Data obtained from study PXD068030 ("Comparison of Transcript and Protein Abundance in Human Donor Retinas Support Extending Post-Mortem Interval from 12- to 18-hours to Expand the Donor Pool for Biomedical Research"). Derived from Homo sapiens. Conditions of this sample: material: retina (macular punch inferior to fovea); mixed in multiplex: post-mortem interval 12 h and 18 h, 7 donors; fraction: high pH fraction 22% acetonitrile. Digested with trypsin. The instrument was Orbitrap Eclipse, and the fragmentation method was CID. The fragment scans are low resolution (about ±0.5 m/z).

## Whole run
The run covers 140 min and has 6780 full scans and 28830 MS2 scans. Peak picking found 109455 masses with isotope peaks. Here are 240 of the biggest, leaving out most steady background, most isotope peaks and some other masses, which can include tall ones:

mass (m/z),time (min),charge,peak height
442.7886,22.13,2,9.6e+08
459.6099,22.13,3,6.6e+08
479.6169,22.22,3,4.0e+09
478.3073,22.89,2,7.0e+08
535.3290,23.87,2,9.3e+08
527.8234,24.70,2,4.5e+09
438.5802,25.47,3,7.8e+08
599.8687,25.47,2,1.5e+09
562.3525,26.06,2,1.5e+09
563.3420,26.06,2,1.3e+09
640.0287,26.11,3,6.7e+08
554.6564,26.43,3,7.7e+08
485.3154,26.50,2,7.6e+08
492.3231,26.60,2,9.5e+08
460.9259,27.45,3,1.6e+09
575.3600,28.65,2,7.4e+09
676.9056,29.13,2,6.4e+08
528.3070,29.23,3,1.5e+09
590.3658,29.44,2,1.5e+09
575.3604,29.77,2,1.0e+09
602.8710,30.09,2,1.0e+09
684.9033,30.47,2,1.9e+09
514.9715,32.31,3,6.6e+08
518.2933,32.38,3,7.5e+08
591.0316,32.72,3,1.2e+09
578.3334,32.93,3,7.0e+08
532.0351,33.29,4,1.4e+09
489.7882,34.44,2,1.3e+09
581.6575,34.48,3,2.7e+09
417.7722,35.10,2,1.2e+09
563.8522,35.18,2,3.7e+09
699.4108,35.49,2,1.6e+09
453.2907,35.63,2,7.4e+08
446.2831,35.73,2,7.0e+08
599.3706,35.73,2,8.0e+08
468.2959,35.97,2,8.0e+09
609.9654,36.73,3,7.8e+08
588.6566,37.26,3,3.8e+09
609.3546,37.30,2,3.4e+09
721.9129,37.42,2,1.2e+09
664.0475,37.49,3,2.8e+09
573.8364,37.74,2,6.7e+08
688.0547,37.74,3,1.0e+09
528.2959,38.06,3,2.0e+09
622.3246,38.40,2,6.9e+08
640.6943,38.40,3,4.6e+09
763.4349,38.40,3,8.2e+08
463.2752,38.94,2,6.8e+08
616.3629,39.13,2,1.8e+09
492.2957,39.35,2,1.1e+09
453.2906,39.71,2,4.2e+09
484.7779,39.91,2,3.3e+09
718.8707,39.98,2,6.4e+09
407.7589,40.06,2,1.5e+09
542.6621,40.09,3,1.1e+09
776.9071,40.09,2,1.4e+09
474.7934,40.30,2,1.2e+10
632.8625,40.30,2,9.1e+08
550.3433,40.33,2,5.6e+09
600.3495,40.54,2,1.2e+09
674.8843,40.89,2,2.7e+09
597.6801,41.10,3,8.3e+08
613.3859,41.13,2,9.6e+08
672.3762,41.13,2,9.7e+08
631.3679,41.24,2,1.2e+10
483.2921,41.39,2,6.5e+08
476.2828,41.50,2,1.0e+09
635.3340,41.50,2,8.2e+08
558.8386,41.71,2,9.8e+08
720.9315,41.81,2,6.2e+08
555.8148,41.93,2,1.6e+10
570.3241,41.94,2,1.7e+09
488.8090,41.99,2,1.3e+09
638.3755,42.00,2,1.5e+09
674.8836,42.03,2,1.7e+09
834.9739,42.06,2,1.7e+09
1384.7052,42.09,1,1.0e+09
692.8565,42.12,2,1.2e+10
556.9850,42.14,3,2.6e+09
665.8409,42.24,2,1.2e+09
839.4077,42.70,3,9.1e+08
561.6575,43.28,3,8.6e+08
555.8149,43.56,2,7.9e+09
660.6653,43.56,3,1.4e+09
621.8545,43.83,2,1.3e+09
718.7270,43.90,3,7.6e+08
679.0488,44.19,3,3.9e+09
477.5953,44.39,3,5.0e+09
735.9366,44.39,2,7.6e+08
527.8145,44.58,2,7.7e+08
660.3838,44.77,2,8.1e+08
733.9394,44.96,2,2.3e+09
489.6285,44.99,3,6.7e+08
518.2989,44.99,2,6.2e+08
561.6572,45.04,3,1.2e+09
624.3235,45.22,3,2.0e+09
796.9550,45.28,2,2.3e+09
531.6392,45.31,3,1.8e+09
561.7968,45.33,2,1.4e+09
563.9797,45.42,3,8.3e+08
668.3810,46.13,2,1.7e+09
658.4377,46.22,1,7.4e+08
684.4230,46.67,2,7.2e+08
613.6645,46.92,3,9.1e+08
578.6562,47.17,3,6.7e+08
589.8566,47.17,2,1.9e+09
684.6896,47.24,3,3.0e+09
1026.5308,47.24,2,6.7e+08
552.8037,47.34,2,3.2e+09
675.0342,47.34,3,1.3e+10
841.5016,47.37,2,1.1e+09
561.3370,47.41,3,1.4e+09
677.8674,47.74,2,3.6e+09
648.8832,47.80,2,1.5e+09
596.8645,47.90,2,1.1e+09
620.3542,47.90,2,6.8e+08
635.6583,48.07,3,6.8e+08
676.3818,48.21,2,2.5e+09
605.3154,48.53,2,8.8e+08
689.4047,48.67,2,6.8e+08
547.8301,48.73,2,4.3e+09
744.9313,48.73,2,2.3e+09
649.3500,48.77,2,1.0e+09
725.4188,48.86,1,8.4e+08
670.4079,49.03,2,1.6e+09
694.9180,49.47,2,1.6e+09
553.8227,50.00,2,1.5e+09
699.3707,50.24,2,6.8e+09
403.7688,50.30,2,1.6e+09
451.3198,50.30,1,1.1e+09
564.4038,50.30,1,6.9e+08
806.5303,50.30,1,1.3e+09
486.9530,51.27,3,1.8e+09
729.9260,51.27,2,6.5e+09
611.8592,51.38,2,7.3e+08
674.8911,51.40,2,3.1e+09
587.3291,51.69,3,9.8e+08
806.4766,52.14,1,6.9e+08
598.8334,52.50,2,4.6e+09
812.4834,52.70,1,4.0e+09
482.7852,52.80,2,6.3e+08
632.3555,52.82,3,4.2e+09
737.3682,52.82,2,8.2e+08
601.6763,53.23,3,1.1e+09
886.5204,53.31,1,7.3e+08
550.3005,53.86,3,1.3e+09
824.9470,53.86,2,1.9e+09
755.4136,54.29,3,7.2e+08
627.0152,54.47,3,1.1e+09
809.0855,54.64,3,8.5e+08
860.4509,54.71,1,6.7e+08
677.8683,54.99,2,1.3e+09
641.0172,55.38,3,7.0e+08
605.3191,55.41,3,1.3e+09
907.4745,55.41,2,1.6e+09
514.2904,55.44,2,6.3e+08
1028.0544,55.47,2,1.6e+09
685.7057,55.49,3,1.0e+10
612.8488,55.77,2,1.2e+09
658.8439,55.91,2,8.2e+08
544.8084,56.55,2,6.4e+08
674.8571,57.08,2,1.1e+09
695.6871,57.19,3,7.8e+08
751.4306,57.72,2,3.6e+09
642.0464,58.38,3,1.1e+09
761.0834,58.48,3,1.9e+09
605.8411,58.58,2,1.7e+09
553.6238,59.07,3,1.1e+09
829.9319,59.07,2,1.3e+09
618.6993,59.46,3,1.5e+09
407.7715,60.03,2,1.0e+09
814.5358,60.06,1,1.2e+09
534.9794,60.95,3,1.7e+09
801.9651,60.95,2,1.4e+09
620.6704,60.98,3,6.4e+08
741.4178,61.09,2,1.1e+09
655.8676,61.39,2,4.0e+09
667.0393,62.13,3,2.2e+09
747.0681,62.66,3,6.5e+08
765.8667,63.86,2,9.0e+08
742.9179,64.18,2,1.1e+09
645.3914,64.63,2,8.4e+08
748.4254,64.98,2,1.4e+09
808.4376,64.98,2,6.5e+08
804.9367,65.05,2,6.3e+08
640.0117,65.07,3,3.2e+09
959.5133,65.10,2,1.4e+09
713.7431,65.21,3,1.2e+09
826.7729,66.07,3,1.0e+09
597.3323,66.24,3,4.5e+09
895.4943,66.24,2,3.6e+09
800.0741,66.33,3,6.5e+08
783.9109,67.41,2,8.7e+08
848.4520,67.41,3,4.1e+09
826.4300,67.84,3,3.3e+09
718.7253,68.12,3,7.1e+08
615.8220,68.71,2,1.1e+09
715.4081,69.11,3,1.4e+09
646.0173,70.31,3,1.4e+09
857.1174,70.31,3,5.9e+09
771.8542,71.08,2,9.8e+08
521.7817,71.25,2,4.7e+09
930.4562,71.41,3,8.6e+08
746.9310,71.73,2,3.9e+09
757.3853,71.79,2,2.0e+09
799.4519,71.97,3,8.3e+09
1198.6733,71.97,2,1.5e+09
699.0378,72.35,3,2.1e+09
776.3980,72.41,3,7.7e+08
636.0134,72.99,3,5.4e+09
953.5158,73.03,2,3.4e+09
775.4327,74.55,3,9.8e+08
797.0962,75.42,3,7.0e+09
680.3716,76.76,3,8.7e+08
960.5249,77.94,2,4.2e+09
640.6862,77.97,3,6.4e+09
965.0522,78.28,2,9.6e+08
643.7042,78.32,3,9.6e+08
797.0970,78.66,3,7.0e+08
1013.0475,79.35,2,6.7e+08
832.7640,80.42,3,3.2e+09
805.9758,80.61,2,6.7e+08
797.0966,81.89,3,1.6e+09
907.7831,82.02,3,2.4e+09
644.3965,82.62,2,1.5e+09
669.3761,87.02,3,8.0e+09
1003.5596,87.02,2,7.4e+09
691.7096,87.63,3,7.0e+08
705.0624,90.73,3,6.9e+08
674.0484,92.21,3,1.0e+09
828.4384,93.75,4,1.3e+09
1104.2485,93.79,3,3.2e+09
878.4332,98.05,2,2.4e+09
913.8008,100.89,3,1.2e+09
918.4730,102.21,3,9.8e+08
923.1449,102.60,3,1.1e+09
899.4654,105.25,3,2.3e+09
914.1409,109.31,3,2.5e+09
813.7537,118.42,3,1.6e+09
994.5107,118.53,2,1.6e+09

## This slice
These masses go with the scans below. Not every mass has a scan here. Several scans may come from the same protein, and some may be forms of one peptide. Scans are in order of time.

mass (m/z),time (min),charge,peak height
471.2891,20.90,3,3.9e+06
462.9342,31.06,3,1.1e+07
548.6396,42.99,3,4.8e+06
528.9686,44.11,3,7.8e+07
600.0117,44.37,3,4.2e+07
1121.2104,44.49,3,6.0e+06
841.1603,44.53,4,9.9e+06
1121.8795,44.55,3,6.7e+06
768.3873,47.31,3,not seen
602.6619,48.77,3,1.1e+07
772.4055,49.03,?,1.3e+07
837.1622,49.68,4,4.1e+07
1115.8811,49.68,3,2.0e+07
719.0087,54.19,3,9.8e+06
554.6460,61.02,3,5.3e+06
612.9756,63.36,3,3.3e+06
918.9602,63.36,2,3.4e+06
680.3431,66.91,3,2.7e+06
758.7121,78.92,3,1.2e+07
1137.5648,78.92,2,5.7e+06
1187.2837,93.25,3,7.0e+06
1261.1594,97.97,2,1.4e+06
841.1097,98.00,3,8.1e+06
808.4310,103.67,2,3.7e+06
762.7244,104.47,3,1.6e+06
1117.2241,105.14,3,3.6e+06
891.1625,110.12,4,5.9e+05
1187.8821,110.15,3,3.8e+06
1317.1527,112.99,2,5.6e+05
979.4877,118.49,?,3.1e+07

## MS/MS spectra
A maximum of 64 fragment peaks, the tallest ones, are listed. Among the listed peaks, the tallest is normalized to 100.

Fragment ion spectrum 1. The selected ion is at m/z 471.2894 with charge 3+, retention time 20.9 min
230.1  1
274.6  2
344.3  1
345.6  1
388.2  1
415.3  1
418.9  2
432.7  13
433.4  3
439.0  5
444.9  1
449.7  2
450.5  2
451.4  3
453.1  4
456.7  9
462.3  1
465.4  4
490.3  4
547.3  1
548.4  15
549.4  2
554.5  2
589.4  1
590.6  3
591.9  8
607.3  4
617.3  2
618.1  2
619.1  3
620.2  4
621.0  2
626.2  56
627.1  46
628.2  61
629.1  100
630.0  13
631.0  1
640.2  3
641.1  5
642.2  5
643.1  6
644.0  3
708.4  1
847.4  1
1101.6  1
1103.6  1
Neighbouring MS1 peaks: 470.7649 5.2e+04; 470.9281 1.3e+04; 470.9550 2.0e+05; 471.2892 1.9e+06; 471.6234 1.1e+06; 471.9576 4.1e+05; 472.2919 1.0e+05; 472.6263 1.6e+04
Peak assignments:
- y1 +K(tmtpro), 451.4
- y2 +P, 548.4
- y2^2, 274.6
- b4, 607.3
- b5 +T, 708.4
- b6^2 +R, 432.7
- parent-H2O^3, 465.4
- y2 M+1, 549.4
Putative peptide: (tmtpro)-GSGTTRPK(tmtpro)
Chance of being right: 90%
Other candidates: n/a

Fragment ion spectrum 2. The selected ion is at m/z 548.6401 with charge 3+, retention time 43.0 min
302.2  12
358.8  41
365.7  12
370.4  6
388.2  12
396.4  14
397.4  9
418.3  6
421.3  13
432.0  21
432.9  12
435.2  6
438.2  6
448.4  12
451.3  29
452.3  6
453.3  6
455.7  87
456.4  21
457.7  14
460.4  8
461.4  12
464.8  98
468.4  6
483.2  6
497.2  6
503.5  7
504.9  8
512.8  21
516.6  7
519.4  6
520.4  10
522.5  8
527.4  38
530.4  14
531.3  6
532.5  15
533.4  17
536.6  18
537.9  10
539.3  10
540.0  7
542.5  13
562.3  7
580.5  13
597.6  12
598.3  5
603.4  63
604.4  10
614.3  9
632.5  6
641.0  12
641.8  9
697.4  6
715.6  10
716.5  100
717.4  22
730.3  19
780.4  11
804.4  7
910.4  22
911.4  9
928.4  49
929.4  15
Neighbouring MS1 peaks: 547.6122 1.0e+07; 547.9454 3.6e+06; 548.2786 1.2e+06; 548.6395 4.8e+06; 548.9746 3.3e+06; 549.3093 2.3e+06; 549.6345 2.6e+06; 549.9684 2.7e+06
Peak assignments:
- y5, 562.3
- y7 +PA, 730.3
- y7^2, 365.7
- y9 +PT, 928.4
- y9^2, 464.8
- b2 +(tmtpro)-VQ, 532.5
- b3 +A, 603.4
- b4 +L, 716.5
- b4^2, 358.8
- b6^2 +PT, 457.7
- y9-H2O^2, 455.7
- b10-H2O^2, 641.0
- b3 M+1, 604.4
- b4 M+1, 717.4
- y9 M+1, 929.4
Putative peptide: (tmtpro)-VQALPTPATN(deam)GNR
Chance of being right: 70%
Other candidates: (tmtpro)-VQALPTPATNGN(deam)R 10%
The site of the modification is ambiguous.

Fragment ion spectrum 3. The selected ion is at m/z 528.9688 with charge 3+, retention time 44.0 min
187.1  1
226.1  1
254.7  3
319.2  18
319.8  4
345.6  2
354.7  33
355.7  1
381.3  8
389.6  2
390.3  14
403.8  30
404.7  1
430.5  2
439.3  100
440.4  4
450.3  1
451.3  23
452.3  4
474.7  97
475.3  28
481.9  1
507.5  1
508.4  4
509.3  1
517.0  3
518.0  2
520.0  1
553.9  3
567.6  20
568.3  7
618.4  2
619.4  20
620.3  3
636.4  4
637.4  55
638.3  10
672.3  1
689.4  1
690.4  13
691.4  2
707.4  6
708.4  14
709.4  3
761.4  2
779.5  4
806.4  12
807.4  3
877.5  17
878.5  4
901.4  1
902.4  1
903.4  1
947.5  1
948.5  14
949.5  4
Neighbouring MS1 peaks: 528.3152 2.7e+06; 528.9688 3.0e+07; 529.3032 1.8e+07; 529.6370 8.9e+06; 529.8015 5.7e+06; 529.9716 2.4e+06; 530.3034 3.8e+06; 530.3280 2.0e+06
Peak assignments: -
Putative peptide: not identified

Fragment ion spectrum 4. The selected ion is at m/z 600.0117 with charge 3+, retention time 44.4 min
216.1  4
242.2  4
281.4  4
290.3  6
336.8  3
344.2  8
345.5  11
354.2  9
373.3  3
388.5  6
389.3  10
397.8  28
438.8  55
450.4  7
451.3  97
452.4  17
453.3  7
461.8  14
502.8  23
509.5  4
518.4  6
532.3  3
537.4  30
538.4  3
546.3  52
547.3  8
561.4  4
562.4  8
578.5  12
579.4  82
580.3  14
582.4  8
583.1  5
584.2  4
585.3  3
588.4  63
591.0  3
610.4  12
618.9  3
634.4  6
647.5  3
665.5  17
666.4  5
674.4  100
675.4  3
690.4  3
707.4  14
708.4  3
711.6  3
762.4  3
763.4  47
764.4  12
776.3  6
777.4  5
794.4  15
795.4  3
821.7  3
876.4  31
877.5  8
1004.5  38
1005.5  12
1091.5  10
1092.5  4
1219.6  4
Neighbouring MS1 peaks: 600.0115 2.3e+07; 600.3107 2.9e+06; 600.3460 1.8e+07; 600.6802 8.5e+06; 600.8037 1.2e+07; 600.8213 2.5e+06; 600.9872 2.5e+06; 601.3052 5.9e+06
Peak assignments:
- y1 +K(tmtpro), 451.3
- y2 +Q, 579.4
- y2^2, 290.3
- y3 +Q, 707.4
- y3^2, 354.2
- y4 +S, 794.4
- y4^2, 397.8
- y5^2 +Q, 461.8
- y6^2 +L, 518.4
- b3 +(tmtpro)-EIS, 634.4
- b4 +E, 763.4
- b5 +L, 876.4
- b5^2, 438.8
- b6 +Q, 1004.5
- b6^2, 502.8
- b7 +S, 1091.5
- b7^2, 546.3
- b8 +Q, 1219.6
- b8^2, 610.4
- b9^2 +Q, 674.4
- y2-H2O, 561.4
- y2-NH3, 562.4
- y3-NH3, 690.4
- b7-H2O^2, 537.4
- b9-H2O^2, 665.5
- y1 M+1, 452.4
- y2 M+1, 580.3
- y3 M+1, 708.4
- b4 M+1, 764.4
- y4 M+1, 795.4
- b5 M+1, 877.5
- b6 M+1, 1005.5
- b7 M+1, 1092.5
Putative peptide: (tmtpro)-EISELQSQQK(tmtpro)
Chance of being right: 99%
Other candidates: n/a

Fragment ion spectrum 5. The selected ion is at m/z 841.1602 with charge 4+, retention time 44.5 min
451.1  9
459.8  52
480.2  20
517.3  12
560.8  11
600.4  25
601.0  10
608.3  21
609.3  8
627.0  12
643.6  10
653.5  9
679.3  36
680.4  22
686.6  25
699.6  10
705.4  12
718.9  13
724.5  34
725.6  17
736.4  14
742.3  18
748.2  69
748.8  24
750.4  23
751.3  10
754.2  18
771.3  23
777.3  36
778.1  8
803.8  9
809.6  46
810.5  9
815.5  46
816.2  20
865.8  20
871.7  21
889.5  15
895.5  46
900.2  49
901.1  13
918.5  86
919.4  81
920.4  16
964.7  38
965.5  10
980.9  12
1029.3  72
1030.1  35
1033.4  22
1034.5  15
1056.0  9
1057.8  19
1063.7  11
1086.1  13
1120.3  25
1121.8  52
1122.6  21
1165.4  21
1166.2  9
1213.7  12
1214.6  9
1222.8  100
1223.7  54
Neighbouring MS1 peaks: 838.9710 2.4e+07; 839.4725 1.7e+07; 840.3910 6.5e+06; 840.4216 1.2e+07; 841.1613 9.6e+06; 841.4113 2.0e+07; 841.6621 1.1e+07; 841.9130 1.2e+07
Peak assignments:
- y4, 480.2
- y5 +Q, 608.3
- y6 +A, 679.3
- y7 +A, 750.4
- y9 +PA, 918.5
- y9^2, 459.8
- y10 +D, 1033.4
- y10^2, 517.3
- y11^2 +S, 560.8
- y14^2 +GGA, 653.5
- y18^2, 1056.0
- b4, 736.4
- b12^2, 900.2
- b13^2 +E, 964.7
- b14^2 +E, 1029.3
- b15^2 +G, 1057.8
- b16^2 +G, 1086.1
- b17^2 +A, 1121.8
- b18^2 +S, 1165.4
- b19^2 +D, 1222.8
- b7-H2O, 889.5
- b19-H2O^2, 1213.7
- y19^2 or y11, 1120.3
- y5 M+1, 609.3
- y7 M+1, 751.3
- y10 M+1, 1034.5
Putative peptide: (tmtpro)-NLGFGGGSEENK(tmtpro)EEGGASDPAAAQGM(ox)TR
Chance of being right: 99%
Other candidates: n/a

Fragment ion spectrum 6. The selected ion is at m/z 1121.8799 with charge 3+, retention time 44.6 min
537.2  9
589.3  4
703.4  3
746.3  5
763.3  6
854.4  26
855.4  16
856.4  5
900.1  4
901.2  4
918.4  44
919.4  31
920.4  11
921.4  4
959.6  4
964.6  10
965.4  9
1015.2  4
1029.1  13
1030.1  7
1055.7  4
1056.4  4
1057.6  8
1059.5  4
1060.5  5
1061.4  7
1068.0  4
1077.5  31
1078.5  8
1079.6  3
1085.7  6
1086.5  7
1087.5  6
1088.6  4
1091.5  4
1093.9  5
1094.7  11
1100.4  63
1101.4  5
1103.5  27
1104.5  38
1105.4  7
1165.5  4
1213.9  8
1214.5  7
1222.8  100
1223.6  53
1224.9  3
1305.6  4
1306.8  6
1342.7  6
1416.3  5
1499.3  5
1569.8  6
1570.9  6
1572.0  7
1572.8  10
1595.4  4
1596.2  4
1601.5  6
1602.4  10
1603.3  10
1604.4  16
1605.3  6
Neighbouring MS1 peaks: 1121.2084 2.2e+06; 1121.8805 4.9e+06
Peak assignments:
- y9, 918.4
- y14, 1305.6
- y18^2, 1055.7
- b3 +(tmtpro)-NLG, 589.3
- b12^2, 900.1
- b13^2 +E, 964.6
- b14^2 +E, 1029.1
- b15^2 +G, 1057.6
- b19^2, 1222.8
- b21^2 +PA, 1306.8
- y11-NH3, 1103.5
- b19-H2O^2, 1213.9
- b16-H2O^2 or b16-NH3^2, 1077.5
- y9 M+1, 919.4
Putative peptide: (tmtpro)-NLGFGGGSEENK(tmtpro)EEGGASDPAAAQGM(ox)TR as its M+2 isotope
Chance of being right: 85%
Other candidates: n/a

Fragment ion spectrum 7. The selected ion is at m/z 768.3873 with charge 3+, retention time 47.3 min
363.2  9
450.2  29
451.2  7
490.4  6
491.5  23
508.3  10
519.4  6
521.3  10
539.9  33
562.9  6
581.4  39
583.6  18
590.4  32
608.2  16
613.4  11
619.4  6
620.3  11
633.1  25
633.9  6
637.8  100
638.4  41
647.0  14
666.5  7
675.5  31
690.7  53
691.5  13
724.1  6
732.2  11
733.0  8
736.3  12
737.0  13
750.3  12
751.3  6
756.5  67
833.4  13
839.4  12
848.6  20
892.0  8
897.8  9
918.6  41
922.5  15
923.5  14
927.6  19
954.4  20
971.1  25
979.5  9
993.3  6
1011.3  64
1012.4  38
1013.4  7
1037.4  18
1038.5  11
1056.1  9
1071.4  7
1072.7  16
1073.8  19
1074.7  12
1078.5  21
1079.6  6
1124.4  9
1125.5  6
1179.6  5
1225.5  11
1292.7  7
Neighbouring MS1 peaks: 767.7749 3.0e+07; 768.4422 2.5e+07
Peak assignments:
- y3 +TSR, 363.2
- y4 +S, 450.2
- y5 +A, 521.3
- y6 +S, 608.2
- y9 +DAC(cam), 954.4
- y10 +G, 1011.3
- y11 +L, 1124.4
- y11^2, 562.9
- y12 +T, 1225.5
- y12^2, 613.4
- b2 +(tmtpro)-TL, 519.4
- b3 +T, 620.3
- b7, 979.5
- b8 +V, 1078.5
- b8^2, 539.9
- b9 +T, 1179.6
- b10 +L, 1292.7
- b10^2, 647.0
- b11^2 +G, 675.5
- b14^2 +DAC(cam), 848.6
- b15^2 +S, 892.0
- b16^2 +A, 927.6
- b17^2 +S, 971.1
- y7-H2O, 750.3
- y10-H2O, 993.3
- b10-H2O^2, 637.8
- b11-H2O^2, 666.5
- b12-H2O^2, 724.1
- b16-H2O^2, 918.6
- b19-H2O^2, 1056.1
- b6-H2O or y17-H2O^2, 833.4
- y8 or b14-H2O^2, 839.4
- y4 M+1, 451.2
- y10 M+1, 1012.4
- b8 M+1, 1079.6
- y11 M+1, 1125.5
Putative peptide: (tmtpro)-TLTSSGQVTLGDAC(cam)SASTSR
Chance of being right: 99%
Other candidates: n/a

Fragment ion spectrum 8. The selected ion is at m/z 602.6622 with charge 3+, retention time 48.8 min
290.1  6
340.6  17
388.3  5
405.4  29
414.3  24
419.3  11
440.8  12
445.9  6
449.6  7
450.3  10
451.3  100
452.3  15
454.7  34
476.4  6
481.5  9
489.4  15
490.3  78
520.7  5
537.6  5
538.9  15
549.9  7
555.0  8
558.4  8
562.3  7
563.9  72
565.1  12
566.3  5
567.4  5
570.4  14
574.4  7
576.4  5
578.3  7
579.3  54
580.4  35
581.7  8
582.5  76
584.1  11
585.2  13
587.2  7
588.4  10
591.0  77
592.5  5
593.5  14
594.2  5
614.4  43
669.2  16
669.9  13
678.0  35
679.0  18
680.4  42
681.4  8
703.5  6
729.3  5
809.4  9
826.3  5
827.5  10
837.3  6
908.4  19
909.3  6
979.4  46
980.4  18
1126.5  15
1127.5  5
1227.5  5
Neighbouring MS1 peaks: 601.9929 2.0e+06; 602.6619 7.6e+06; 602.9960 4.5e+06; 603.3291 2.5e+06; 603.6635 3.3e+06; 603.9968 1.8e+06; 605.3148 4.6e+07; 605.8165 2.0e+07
Peak assignments:
- y1 +K(tmtpro), 451.3
- y2 +Q, 579.3
- y2^2, 290.1
- y3 +T, 680.4
- y4 +F, 827.5
- y4^2, 414.3
- y5^2 +A, 449.6
- b4, 837.3
- b4^2, 419.3
- b5 +A, 908.4
- b5^2, 454.7
- b6 +A, 979.4
- b6^2, 490.3
- b7 +F, 1126.5
- b7^2, 563.9
- b8 +T, 1227.5
- b8^2, 614.4
- b9^2 +Q, 678.0
- y2-NH3, 562.3
- y4-H2O, 809.4
- y5-H2O^2, 440.8
- y6-H2O^2, 476.4
- b9-H2O^2, 669.2
- y1 M+1, 452.3
- y3 M+1, 681.4
- b5 M+1, 909.3
- b6 M+1, 980.4
- b7 M+1, 1127.5
Putative peptide: (tmtpro)-MER(cit)DAAFTQK(tmtpro)
Chance of being right: 90%
Other candidates: n/a

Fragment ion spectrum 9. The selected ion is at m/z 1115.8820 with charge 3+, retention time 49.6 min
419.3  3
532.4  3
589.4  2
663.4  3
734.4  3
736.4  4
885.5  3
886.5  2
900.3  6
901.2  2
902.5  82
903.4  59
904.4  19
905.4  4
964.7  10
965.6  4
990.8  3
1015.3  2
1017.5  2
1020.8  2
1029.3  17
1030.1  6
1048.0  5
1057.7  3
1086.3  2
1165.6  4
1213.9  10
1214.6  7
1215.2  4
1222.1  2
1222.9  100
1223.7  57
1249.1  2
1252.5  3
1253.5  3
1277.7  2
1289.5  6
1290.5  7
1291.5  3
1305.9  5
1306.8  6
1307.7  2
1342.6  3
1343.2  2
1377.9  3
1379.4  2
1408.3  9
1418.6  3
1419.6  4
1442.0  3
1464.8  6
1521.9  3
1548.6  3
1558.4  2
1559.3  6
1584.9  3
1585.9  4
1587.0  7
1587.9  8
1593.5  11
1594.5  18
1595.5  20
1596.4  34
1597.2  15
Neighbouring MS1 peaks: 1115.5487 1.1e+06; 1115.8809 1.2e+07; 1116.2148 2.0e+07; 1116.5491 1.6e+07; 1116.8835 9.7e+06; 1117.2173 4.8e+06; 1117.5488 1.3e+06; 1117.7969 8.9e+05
Compared with scan 5, the neutral mass is about 15.99 Da lighter. Shared peaks include scan 5's b4, b13^2, b14^2, b15^2 and b19^2. Moved by the same mass: that scan's y6 to 663.4, y7 to 734.4, y9 to 902.5, y10 to 1017.5.
Peak assignments:
- y6, 663.4
- y7 +A, 734.4
- y9 +PA, 902.5
- y10 +D, 1017.5
- y14, 1289.5
- y15 +E, 1418.6
- y17^2 +K(tmtpro)E, 990.8
- y24^2, 1305.9
- y25^2 +F, 1379.4
- b1 +(tmtpro)-N, 419.3
- b2 +L, 532.4
- b3 +G, 589.4
- b4 +F, 736.4
- b10, 1252.5
- b13^2 +NK(tmtpro)E, 964.7
- b14^2 +E, 1029.3
- b15^2 +G, 1057.7
- b19^2, 1222.9
- b21^2 +PA, 1306.8
- b23^2 +AA, 1377.9
- y9-NH3, 885.5
- y13-H2O, 1214.6
- b19-H2O^2, 1213.9
- y9 M+1, 903.4
- b10 M+1, 1253.5
Putative peptide: (tmtpro)-NLGFGGGSEENK(tmtpro)EEGGASDPAAAQGMTR
Chance of being right: 99%
Other candidates: n/a

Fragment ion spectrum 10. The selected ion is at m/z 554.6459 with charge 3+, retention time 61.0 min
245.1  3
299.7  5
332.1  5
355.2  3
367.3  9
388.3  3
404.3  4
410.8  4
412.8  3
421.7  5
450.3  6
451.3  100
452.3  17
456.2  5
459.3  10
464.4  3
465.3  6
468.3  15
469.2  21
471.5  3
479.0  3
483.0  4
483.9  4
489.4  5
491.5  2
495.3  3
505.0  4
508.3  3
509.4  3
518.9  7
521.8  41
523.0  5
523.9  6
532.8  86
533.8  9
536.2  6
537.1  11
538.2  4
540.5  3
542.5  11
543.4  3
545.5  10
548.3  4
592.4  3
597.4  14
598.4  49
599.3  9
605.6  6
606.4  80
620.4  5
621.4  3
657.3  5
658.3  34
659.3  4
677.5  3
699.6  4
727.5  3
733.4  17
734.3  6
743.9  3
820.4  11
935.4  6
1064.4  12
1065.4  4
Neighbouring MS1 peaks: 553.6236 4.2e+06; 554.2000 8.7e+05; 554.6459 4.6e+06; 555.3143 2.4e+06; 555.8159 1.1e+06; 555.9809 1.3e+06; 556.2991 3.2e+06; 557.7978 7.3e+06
Peak assignments:
- y1 +K(tmtpro), 451.3
- y2 +F, 598.4
- y2^2, 299.7
- y3 +E, 727.5
- y4^2 +D, 421.7
- y5^2 +S, 465.3
- y6^2 +I, 521.8
- b1 +(tmtpro)-V, 404.3
- b3 +SE, 620.4
- b4 +I, 733.4
- b4^2, 367.3
- b5 +S, 820.4
- b5^2, 410.8
- b6 +D, 935.4
- b6^2, 468.3
- b7 +E, 1064.4
- b7^2, 532.8
- b8^2 +F, 606.4
- b6-H2O^2, 459.3
- b8-H2O^2, 597.4
- a3, 592.4
- y1 M+1, 452.3
- y2 M+1, 599.3
- b3 M+1, 621.4
- b4 M+1, 734.3
- b7 M+1, 1065.4
Putative peptide: (tmtpro)-VSEISDEFK(tmtpro)
Chance of being right: 99%
Other candidates: n/a

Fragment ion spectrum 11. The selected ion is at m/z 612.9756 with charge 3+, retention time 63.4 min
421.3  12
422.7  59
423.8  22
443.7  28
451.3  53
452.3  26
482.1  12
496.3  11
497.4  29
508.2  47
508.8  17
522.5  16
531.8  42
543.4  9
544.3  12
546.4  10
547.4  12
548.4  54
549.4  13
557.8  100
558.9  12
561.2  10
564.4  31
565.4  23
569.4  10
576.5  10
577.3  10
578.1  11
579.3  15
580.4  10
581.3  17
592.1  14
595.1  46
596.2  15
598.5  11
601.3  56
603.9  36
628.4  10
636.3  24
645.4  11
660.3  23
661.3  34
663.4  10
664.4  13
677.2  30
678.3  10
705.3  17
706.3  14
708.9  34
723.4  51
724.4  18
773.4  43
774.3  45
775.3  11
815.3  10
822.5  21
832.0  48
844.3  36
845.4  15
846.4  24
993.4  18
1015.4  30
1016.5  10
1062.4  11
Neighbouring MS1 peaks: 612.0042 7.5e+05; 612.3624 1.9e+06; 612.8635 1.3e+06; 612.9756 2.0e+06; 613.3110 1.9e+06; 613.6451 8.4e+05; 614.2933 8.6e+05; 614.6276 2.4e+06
Peak assignments:
- y3 +FVR, 421.3
- y4 +T, 522.5
- y5 +N, 636.3
- y6 +S, 723.4
- y7 +V, 822.5
- b4, 815.3
- b6 +AE, 1015.4
- b6^2, 508.2
- b7^2 +V, 557.8
- b8^2 +S, 601.3
- b10^2 +NT, 708.9
- b12^2 +FV, 832.0
- b11-H2O^2, 773.4
- y6 M+1, 724.4
- b6 M+1, 1016.5
Putative peptide: (tmtpro)-TMDYAEVSNTFVR
Chance of being right: 90%
Other candidates: n/a

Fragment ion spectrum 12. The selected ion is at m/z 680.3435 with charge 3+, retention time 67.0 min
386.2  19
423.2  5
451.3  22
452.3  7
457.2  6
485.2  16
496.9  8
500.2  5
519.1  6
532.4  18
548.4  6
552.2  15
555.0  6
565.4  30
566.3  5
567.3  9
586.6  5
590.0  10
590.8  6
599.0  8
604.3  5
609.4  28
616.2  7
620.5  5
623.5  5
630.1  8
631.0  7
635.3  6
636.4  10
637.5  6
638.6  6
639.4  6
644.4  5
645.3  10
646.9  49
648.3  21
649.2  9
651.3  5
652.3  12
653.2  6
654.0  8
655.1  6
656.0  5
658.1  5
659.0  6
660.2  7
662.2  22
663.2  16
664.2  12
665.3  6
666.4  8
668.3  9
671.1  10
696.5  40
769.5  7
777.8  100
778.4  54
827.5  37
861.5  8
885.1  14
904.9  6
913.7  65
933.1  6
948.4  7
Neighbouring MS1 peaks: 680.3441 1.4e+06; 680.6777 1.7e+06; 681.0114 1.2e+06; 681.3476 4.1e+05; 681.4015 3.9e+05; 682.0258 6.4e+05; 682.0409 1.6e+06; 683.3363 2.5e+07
Peak assignments: -
Putative peptide: unknown

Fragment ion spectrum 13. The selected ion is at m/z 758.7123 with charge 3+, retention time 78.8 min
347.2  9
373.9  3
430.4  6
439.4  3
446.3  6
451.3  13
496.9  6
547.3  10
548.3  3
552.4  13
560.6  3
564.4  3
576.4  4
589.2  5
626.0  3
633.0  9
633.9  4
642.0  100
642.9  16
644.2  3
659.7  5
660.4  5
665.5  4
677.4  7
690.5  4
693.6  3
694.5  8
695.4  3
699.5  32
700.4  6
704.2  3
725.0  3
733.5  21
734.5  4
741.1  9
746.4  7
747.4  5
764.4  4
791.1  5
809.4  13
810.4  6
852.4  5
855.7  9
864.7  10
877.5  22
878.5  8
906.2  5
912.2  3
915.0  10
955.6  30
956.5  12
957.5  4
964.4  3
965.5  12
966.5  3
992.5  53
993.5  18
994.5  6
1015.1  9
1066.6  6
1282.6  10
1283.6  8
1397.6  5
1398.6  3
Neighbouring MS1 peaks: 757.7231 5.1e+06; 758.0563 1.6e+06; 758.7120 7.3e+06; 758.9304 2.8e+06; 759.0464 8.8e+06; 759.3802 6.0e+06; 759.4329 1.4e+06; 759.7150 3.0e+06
Peak assignments:
- y3 +TGR(me), 347.2
- y4 +V, 446.3
- y5 +T, 547.3
- y6 +F, 694.5
- y7 +D, 809.4
- y8 +F, 956.5
- y11 +PND, 1282.6
- y11^2, 642.0
- y12 +D, 1397.6
- y12^2, 699.5
- b3 +(tmtpro)-VGD, 576.4
- b5 +TS, 764.4
- b6 +L, 877.5
- b7 +D, 992.5
- b11^2, 733.5
- b13^2 +DF, 864.7
- b14^2 +T, 915.0
- b15^2 +V, 964.4
- b16^2 +T, 1015.1
- y11-H2O^2, 633.0
- b5-H2O, 746.4
- b13-H2O^2, 855.7
- b15-H2O^2, 955.6
- y6 M+1, 695.4
- y7 M+1, 810.4
- b6 M+1, 878.5
- y8 M+1, 957.5
- b7 M+1, 993.5
- y11 M+1, 1283.6
- y12 M+1, 1398.6
Putative peptide: (tmtpro)-VGDTSLDPNDFDFTVTGR(me)
Chance of being right: 85%
Other candidates: n/a

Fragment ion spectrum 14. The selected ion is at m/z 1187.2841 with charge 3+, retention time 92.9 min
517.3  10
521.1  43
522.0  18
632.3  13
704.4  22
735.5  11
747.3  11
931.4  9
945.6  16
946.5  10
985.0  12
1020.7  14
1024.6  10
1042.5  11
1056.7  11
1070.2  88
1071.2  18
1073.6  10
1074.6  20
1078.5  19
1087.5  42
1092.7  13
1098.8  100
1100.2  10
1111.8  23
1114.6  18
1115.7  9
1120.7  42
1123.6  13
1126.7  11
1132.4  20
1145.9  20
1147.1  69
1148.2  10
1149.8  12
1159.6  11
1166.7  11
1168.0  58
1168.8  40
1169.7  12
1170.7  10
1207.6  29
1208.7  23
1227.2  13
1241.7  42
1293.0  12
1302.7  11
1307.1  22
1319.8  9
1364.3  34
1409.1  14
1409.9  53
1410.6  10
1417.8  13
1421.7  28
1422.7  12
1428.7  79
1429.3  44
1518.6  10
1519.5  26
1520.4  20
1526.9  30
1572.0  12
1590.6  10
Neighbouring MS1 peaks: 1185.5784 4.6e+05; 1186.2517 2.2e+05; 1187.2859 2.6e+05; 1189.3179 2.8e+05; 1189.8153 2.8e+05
Peak assignments: -
Putative peptide: not identified

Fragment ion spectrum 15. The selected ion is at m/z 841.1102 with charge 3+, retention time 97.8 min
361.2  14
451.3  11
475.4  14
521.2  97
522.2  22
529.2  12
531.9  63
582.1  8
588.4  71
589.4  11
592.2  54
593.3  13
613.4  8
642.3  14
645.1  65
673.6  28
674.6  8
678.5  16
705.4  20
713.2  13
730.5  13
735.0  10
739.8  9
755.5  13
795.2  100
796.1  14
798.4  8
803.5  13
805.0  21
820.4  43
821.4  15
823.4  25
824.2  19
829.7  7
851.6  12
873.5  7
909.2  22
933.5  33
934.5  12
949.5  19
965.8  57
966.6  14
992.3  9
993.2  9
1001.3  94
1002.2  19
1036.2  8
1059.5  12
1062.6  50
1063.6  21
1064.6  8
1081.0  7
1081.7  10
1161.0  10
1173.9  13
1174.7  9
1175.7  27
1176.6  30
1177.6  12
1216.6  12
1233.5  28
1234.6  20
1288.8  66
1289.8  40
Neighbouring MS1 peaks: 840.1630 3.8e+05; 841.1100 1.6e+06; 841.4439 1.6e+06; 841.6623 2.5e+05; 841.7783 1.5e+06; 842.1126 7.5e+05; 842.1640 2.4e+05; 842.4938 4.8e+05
Peak assignments:
- y3 +GER, 361.2
- y4 +C(cam), 521.2
- y5 +A, 592.2
- y6 +L, 705.4
- y7 +D, 820.4
- y8 +L, 933.5
- y10 +NE, 1176.6
- y11 +G, 1233.5
- y19^2, 1059.5
- b6, 949.5
- b8 +IL, 1175.7
- b9 +I, 1288.8
- b9^2, 645.1
- b12^2 +GNE, 795.2
- b13^2 +L, 851.6
- b14^2 +D, 909.2
- b16^2 +LA, 1001.3
- b17^2 +C(cam), 1081.0
- b16-H2O^2, 992.3
- y9^2 or b7^2, 531.9
- b8^2 or y10^2, 588.4
- b10^2 or y12^2, 673.6
- y13^2 or b11^2, 730.5
- b15^2 or y17^2, 965.8
- b7 or y9, 1062.6
- y4 M+1, 522.2
- y5 M+1, 593.3
- y7 M+1, 821.4
- y8 M+1, 934.5
- y10 M+1, 1177.6
- y11 M+1, 1234.6
- b9 M+1, 1289.8
Putative peptide: (tmtpro)-VTSEDLILIGNELDLAC(cam)GER
Chance of being right: 99%
Other candidates: n/a

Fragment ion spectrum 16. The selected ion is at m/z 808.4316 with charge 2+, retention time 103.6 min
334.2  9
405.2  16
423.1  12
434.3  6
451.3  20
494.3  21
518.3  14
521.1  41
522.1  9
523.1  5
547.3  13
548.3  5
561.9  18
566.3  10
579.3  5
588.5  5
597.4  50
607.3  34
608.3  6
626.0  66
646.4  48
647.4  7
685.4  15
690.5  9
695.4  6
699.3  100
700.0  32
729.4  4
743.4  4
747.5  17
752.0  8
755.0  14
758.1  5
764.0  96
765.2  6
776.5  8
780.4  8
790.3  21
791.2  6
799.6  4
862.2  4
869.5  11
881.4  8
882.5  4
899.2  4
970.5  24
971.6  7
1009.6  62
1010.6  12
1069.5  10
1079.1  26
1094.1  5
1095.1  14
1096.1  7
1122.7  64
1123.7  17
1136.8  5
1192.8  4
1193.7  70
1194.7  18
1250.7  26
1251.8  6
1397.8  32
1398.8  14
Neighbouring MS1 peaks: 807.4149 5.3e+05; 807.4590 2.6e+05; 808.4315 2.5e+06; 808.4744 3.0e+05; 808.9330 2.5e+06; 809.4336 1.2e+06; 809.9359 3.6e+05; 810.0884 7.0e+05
Peak assignments:
- y4, 423.1
- y5 +A, 494.3
- y6 +L, 607.3
- y8 +N(deam)F, 869.5
- y9 +T, 970.5
- y10 +V, 1069.5
- b1 +(tmtpro)-E, 434.3
- b2 +I, 547.3
- b3 +V, 646.4
- b4 +T, 747.5
- b6 +N(deam)F, 1009.6
- b7 +L, 1122.7
- b8 +A, 1193.7
- b9 +G, 1250.7
- b10 +F, 1397.8
- y4-H2O, 405.2
- b4-H2O, 729.4
- parent-H2O^2, 799.6
- b2 M+1, 548.3
- y6 M+1, 608.3
- b3 M+1, 647.4
- y9 M+1, 971.6
- b6 M+1, 1010.6
- b7 M+1, 1123.7
- b8 M+1, 1194.7
- b9 M+1, 1251.8
- b10 M+1, 1398.8
Putative peptide: (tmtpro)-EIVTN(deam)FLAGFEA
Chance of being right: 95%
Other candidates: n/a

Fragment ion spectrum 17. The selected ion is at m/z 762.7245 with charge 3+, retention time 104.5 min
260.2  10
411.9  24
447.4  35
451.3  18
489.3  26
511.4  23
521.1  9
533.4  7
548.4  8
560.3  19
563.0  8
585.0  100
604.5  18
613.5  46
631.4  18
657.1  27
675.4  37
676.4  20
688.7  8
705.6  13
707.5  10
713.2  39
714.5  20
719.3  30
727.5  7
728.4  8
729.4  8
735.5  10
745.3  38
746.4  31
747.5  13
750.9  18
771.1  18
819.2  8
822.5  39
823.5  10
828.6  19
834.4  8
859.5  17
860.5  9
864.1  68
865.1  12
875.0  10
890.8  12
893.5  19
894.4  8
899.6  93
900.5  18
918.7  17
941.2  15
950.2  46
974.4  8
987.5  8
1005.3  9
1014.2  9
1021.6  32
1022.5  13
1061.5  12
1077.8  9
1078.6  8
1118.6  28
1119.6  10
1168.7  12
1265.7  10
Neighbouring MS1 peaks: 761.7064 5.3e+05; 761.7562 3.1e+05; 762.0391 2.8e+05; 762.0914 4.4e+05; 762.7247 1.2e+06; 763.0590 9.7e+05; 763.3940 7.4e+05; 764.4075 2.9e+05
Peak assignments:
- y2 +QL, 260.2
- y4 +TQ, 489.3
- y5 +A, 560.3
- y6 +A, 631.4
- y7 +D, 746.4
- y8 +L, 859.5
- y9 +D, 974.4
- y10 +S, 1061.5
- y11 +G, 1118.6
- y12 +F, 1265.7
- b2 +(tmtpro)-EV, 533.4
- b4 +AA, 675.4
- b5 +F, 822.5
- b6 +A, 893.5
- b6^2, 447.4
- b7 +Q, 1021.6
- b8 +F, 1168.7
- b8^2, 585.0
- b9^2 +G, 613.5
- b10^2 +S, 657.1
- b11^2 +D, 714.5
- b12^2 +L, 771.1
- b13^2 +D, 828.6
- b14^2 +A, 864.1
- b15^2 +A, 899.6
- b16^2 +T, 950.2
- b17^2 +Q, 1014.2
- y7-H2O, 728.4
- y13-H2O^2, 688.7
- b11-H2O^2, 705.6
- b16-H2O^2, 941.2
- b3 or b9-H2O^2, 604.5
- b4 M+1, 676.4
- y7 M+1, 747.5
- b5 M+1, 823.5
- y8 M+1, 860.5
- b6 M+1, 894.4
- b7 M+1, 1022.5
- y11 M+1, 1119.6
Putative peptide: (tmtpro)-EVAAFAQFGSDLDAATQQL
Chance of being right: 99%
Other candidates: n/a

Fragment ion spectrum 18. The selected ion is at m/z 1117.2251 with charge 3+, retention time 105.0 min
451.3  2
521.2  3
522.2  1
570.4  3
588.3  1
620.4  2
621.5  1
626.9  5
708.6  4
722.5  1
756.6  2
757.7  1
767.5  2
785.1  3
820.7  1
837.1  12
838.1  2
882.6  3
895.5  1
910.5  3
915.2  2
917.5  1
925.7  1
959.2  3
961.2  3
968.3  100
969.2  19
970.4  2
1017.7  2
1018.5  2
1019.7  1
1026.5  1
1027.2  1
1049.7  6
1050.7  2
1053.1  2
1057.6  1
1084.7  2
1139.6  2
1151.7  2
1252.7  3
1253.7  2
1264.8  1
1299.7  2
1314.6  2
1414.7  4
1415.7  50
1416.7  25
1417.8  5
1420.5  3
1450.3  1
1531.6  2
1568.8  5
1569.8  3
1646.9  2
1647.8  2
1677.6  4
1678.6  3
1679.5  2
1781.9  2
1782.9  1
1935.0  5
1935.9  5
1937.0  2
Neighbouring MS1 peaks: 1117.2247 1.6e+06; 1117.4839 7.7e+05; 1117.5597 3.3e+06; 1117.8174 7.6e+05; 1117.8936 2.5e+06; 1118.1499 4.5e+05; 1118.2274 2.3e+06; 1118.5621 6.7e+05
Peak assignments:
- y8, 917.5
- y9 +T, 1018.5
- y12 +PAL, 1299.7
- y13 +D, 1414.7
- y15 +GP, 1568.8
- y15^2, 785.1
- y19, 1935.0
- y19^2, 968.3
- y20^2 +Y, 1049.7
- b3 +(tmtpro)-SDL, 620.4
- b4 +F, 767.5
- b5 +Q, 895.5
- b7 +ED, 1139.6
- b8 +L, 1252.7
- b8^2, 626.9
- b9 +Y, 1415.7
- b13, 1781.9
- y18-H2O^2, 910.5
- y19-H2O^2, 959.2
- y9 M+1, 1019.7
- b8 M+1, 1253.7
- b9 M+1, 1416.7
- y15 M+1, 1569.8
- b13 M+1, 1782.9
Putative peptide: (tmtpro)-SDLFQEDLYPPTAGPDPALTAEEWLGGR
Chance of being right: 99%
Other candidates: n/a

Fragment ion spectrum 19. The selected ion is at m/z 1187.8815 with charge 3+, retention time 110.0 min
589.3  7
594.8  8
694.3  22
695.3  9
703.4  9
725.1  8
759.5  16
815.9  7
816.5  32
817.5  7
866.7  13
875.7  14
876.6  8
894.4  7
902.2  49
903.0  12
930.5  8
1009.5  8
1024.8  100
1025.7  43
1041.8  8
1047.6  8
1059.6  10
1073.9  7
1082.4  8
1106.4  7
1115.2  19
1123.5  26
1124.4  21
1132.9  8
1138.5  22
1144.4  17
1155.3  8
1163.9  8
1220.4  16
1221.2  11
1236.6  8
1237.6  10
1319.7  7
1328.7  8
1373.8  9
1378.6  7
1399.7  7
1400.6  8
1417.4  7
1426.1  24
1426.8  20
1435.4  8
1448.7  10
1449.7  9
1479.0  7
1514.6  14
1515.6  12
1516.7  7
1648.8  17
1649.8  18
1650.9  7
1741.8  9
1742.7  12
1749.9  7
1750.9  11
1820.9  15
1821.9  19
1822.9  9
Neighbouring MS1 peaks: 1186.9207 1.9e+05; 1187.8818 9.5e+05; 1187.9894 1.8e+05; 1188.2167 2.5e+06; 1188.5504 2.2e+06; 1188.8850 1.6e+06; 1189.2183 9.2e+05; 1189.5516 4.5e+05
Peak assignments:
- y6, 694.3
- y8 +SI, 894.4
- y9 +D, 1009.5
- y10 +N, 1123.5
- y11 +I, 1236.6
- y12 +Y, 1399.7
- y13 +D, 1514.6
- y15 +NI, 1741.8
- b4, 703.4
- b5 +I, 816.5
- b6 +N, 930.5
- b7 +E, 1059.6
- b8^2 +E, 594.8
- b9 +M, 1319.7
- b10 +E, 1448.7
- b10^2, 725.1
- b12 +SL, 1648.8
- b13 +T, 1749.9
- b14 +A, 1820.9
- b16^2 +NI, 1024.8
- b18^2 +DY, 1163.9
- b19^2 +I, 1220.4
- y10-NH3, 1106.4
- b14-H2O^2, 902.2
- y6 M+1, 695.3
- b5 M+1, 817.5
- y10 M+1, 1124.4
- b10 M+1, 1449.7
- y13 M+1, 1515.6
- b12 M+1, 1649.8
- b14 M+1, 1821.9
Putative peptide: (tmtpro)-NVANINEEMESLTANIDYINDSISDC(cam)QAN
Chance of being right: 99%
Other candidates: n/a

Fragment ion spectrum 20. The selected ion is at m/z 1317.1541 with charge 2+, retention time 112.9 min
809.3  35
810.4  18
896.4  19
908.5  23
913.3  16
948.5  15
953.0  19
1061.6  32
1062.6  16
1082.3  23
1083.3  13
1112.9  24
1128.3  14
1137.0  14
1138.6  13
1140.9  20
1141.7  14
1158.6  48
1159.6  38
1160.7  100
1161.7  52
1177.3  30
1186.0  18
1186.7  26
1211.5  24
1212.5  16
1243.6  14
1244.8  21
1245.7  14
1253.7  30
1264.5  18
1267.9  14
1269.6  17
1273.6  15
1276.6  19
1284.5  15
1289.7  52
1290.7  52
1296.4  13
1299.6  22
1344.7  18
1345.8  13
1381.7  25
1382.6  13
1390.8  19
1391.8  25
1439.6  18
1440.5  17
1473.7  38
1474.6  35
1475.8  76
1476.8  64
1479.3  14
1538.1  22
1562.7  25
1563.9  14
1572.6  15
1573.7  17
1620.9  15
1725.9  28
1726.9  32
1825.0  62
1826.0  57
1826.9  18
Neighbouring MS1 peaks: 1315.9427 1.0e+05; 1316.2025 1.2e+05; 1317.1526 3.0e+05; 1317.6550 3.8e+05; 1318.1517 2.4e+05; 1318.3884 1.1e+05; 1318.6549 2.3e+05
Peak assignments:
- y7, 809.3
- y8 +V, 908.5
- y10 +SY, 1158.6
- y12 +GE, 1344.7
- y13 +E, 1473.7
- y14 +V, 1572.6
- b6, 948.5
- b7 +L, 1061.6
- b8 +V, 1160.7
- b9 +E, 1289.7
- b11 +GE, 1475.8
- b12 +S, 1562.7
- b13 +Y, 1725.9
- b14 +V, 1825.0
- y11-H2O, 1269.6
- y7 M+1, 810.4
- b7 M+1, 1062.6
- y10 M+1, 1159.6
- b8 M+1, 1161.7
- b9 M+1, 1290.7
- y12 M+1, 1345.8
- y13 M+1, 1474.6
- b11 M+1, 1476.8
- b12 M+1, 1563.9
- y14 M+1, 1573.7
- b13 M+1, 1726.9
- b14 M+1, 1826.0
Putative peptide: (tmtpro)-ISSLDQLVEGESYVC(cam)GSIEPF
Chance of being right: 90%
Other candidates: n/a

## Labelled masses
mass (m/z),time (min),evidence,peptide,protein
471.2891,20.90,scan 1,(tmtpro)-GSGTTRPK(tmtpro),MECP2
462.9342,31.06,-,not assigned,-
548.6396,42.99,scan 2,(tmtpro)-VQALPTPATN(deam)GNR (uncertain),"KIF21A, if the peptide is right"
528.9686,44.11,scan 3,not assigned,-
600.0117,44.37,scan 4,(tmtpro)-EISELQSQQK(tmtpro),WNK2
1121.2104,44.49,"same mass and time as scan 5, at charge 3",(tmtpro)-NLGFGGGSEENK(tmtpro)EEGGASDPAAAQGM(ox)TR,CPLX4
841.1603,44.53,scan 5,(tmtpro)-NLGFGGGSEENK(tmtpro)EEGGASDPAAAQGM(ox)TR,CPLX4
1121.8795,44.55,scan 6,(tmtpro)-NLGFGGGSEENK(tmtpro)EEGGASDPAAAQGM(ox)TR as its M+2 isotope,CPLX4
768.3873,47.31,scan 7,(tmtpro)-TLTSSGQVTLGDAC(cam)SASTSR,KIF21A
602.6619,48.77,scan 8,(tmtpro)-MER(cit)DAAFTQK(tmtpro),CPLX4
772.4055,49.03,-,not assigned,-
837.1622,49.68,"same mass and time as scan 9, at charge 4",(tmtpro)-NLGFGGGSEENK(tmtpro)EEGGASDPAAAQGMTR,CPLX4
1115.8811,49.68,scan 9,(tmtpro)-NLGFGGGSEENK(tmtpro)EEGGASDPAAAQGMTR,CPLX4
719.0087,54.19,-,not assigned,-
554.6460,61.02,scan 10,(tmtpro)-VSEISDEFK(tmtpro),COPG2
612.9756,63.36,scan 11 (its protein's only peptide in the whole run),(tmtpro)-TMDYAEVSNTFVR,POLR3C (rests on one peptide)
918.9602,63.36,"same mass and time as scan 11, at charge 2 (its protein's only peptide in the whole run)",(tmtpro)-TMDYAEVSNTFVR,POLR3C (rests on one peptide)
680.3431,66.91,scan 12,not assigned,-
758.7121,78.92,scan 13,(tmtpro)-VGDTSLDPNDFDFTVTGR(me),MECP2
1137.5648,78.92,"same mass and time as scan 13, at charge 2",(tmtpro)-VGDTSLDPNDFDFTVTGR(me),MECP2
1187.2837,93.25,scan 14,not assigned,-
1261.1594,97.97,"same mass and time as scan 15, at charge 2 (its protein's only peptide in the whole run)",(tmtpro)-VTSEDLILIGNELDLAC(cam)GER,MRPL21 (rests on one peptide)
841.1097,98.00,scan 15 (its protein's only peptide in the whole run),(tmtpro)-VTSEDLILIGNELDLAC(cam)GER,MRPL21 (rests on one peptide)
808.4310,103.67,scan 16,(tmtpro)-EIVTN(deam)FLAGFEA,ATP5F1A
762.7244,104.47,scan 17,(tmtpro)-EVAAFAQFGSDLDAATQQL,ATP5F1A
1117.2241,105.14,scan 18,(tmtpro)-SDLFQEDLYPPTAGPDPALTAEEWLGGR,CORO1A
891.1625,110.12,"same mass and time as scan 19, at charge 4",(tmtpro)-NVANINEEMESLTANIDYINDSISDC(cam)QAN,KIF21A
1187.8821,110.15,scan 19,(tmtpro)-NVANINEEMESLTANIDYINDSISDC(cam)QAN,KIF21A
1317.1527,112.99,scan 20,(tmtpro)-ISSLDQLVEGESYVC(cam)GSIEPF,DCLK1
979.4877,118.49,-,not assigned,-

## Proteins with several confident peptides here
- Scans 1 and 13: 2 peptides of Methyl-CpG-binding protein 2 (MECP2, P51608). These scans cover residues 145-162 and 193-200 of its 486 residues.
- Scans 5, 6, 8 and 9: 2 peptides of Complexin-4 (CPLX4, Q7Z7G2). These scans cover residues 15-42 and 57-66 of its 160 residues.
- Scans 7 and 19: 2 peptides of Kinesin-like protein KIF21A (KIF21A, Q7Z4S6). These scans cover residues 981-1009 and 1424-1443 of its 1674 residues. Scan 2 may belong here too.
- Scans 16 and 17: 2 peptides of ATP synthase F(1) complex subunit alpha, mitochondrial (ATP5F1A, P25705). These scans cover residues 442-460 and 542-553 of its 553 residues.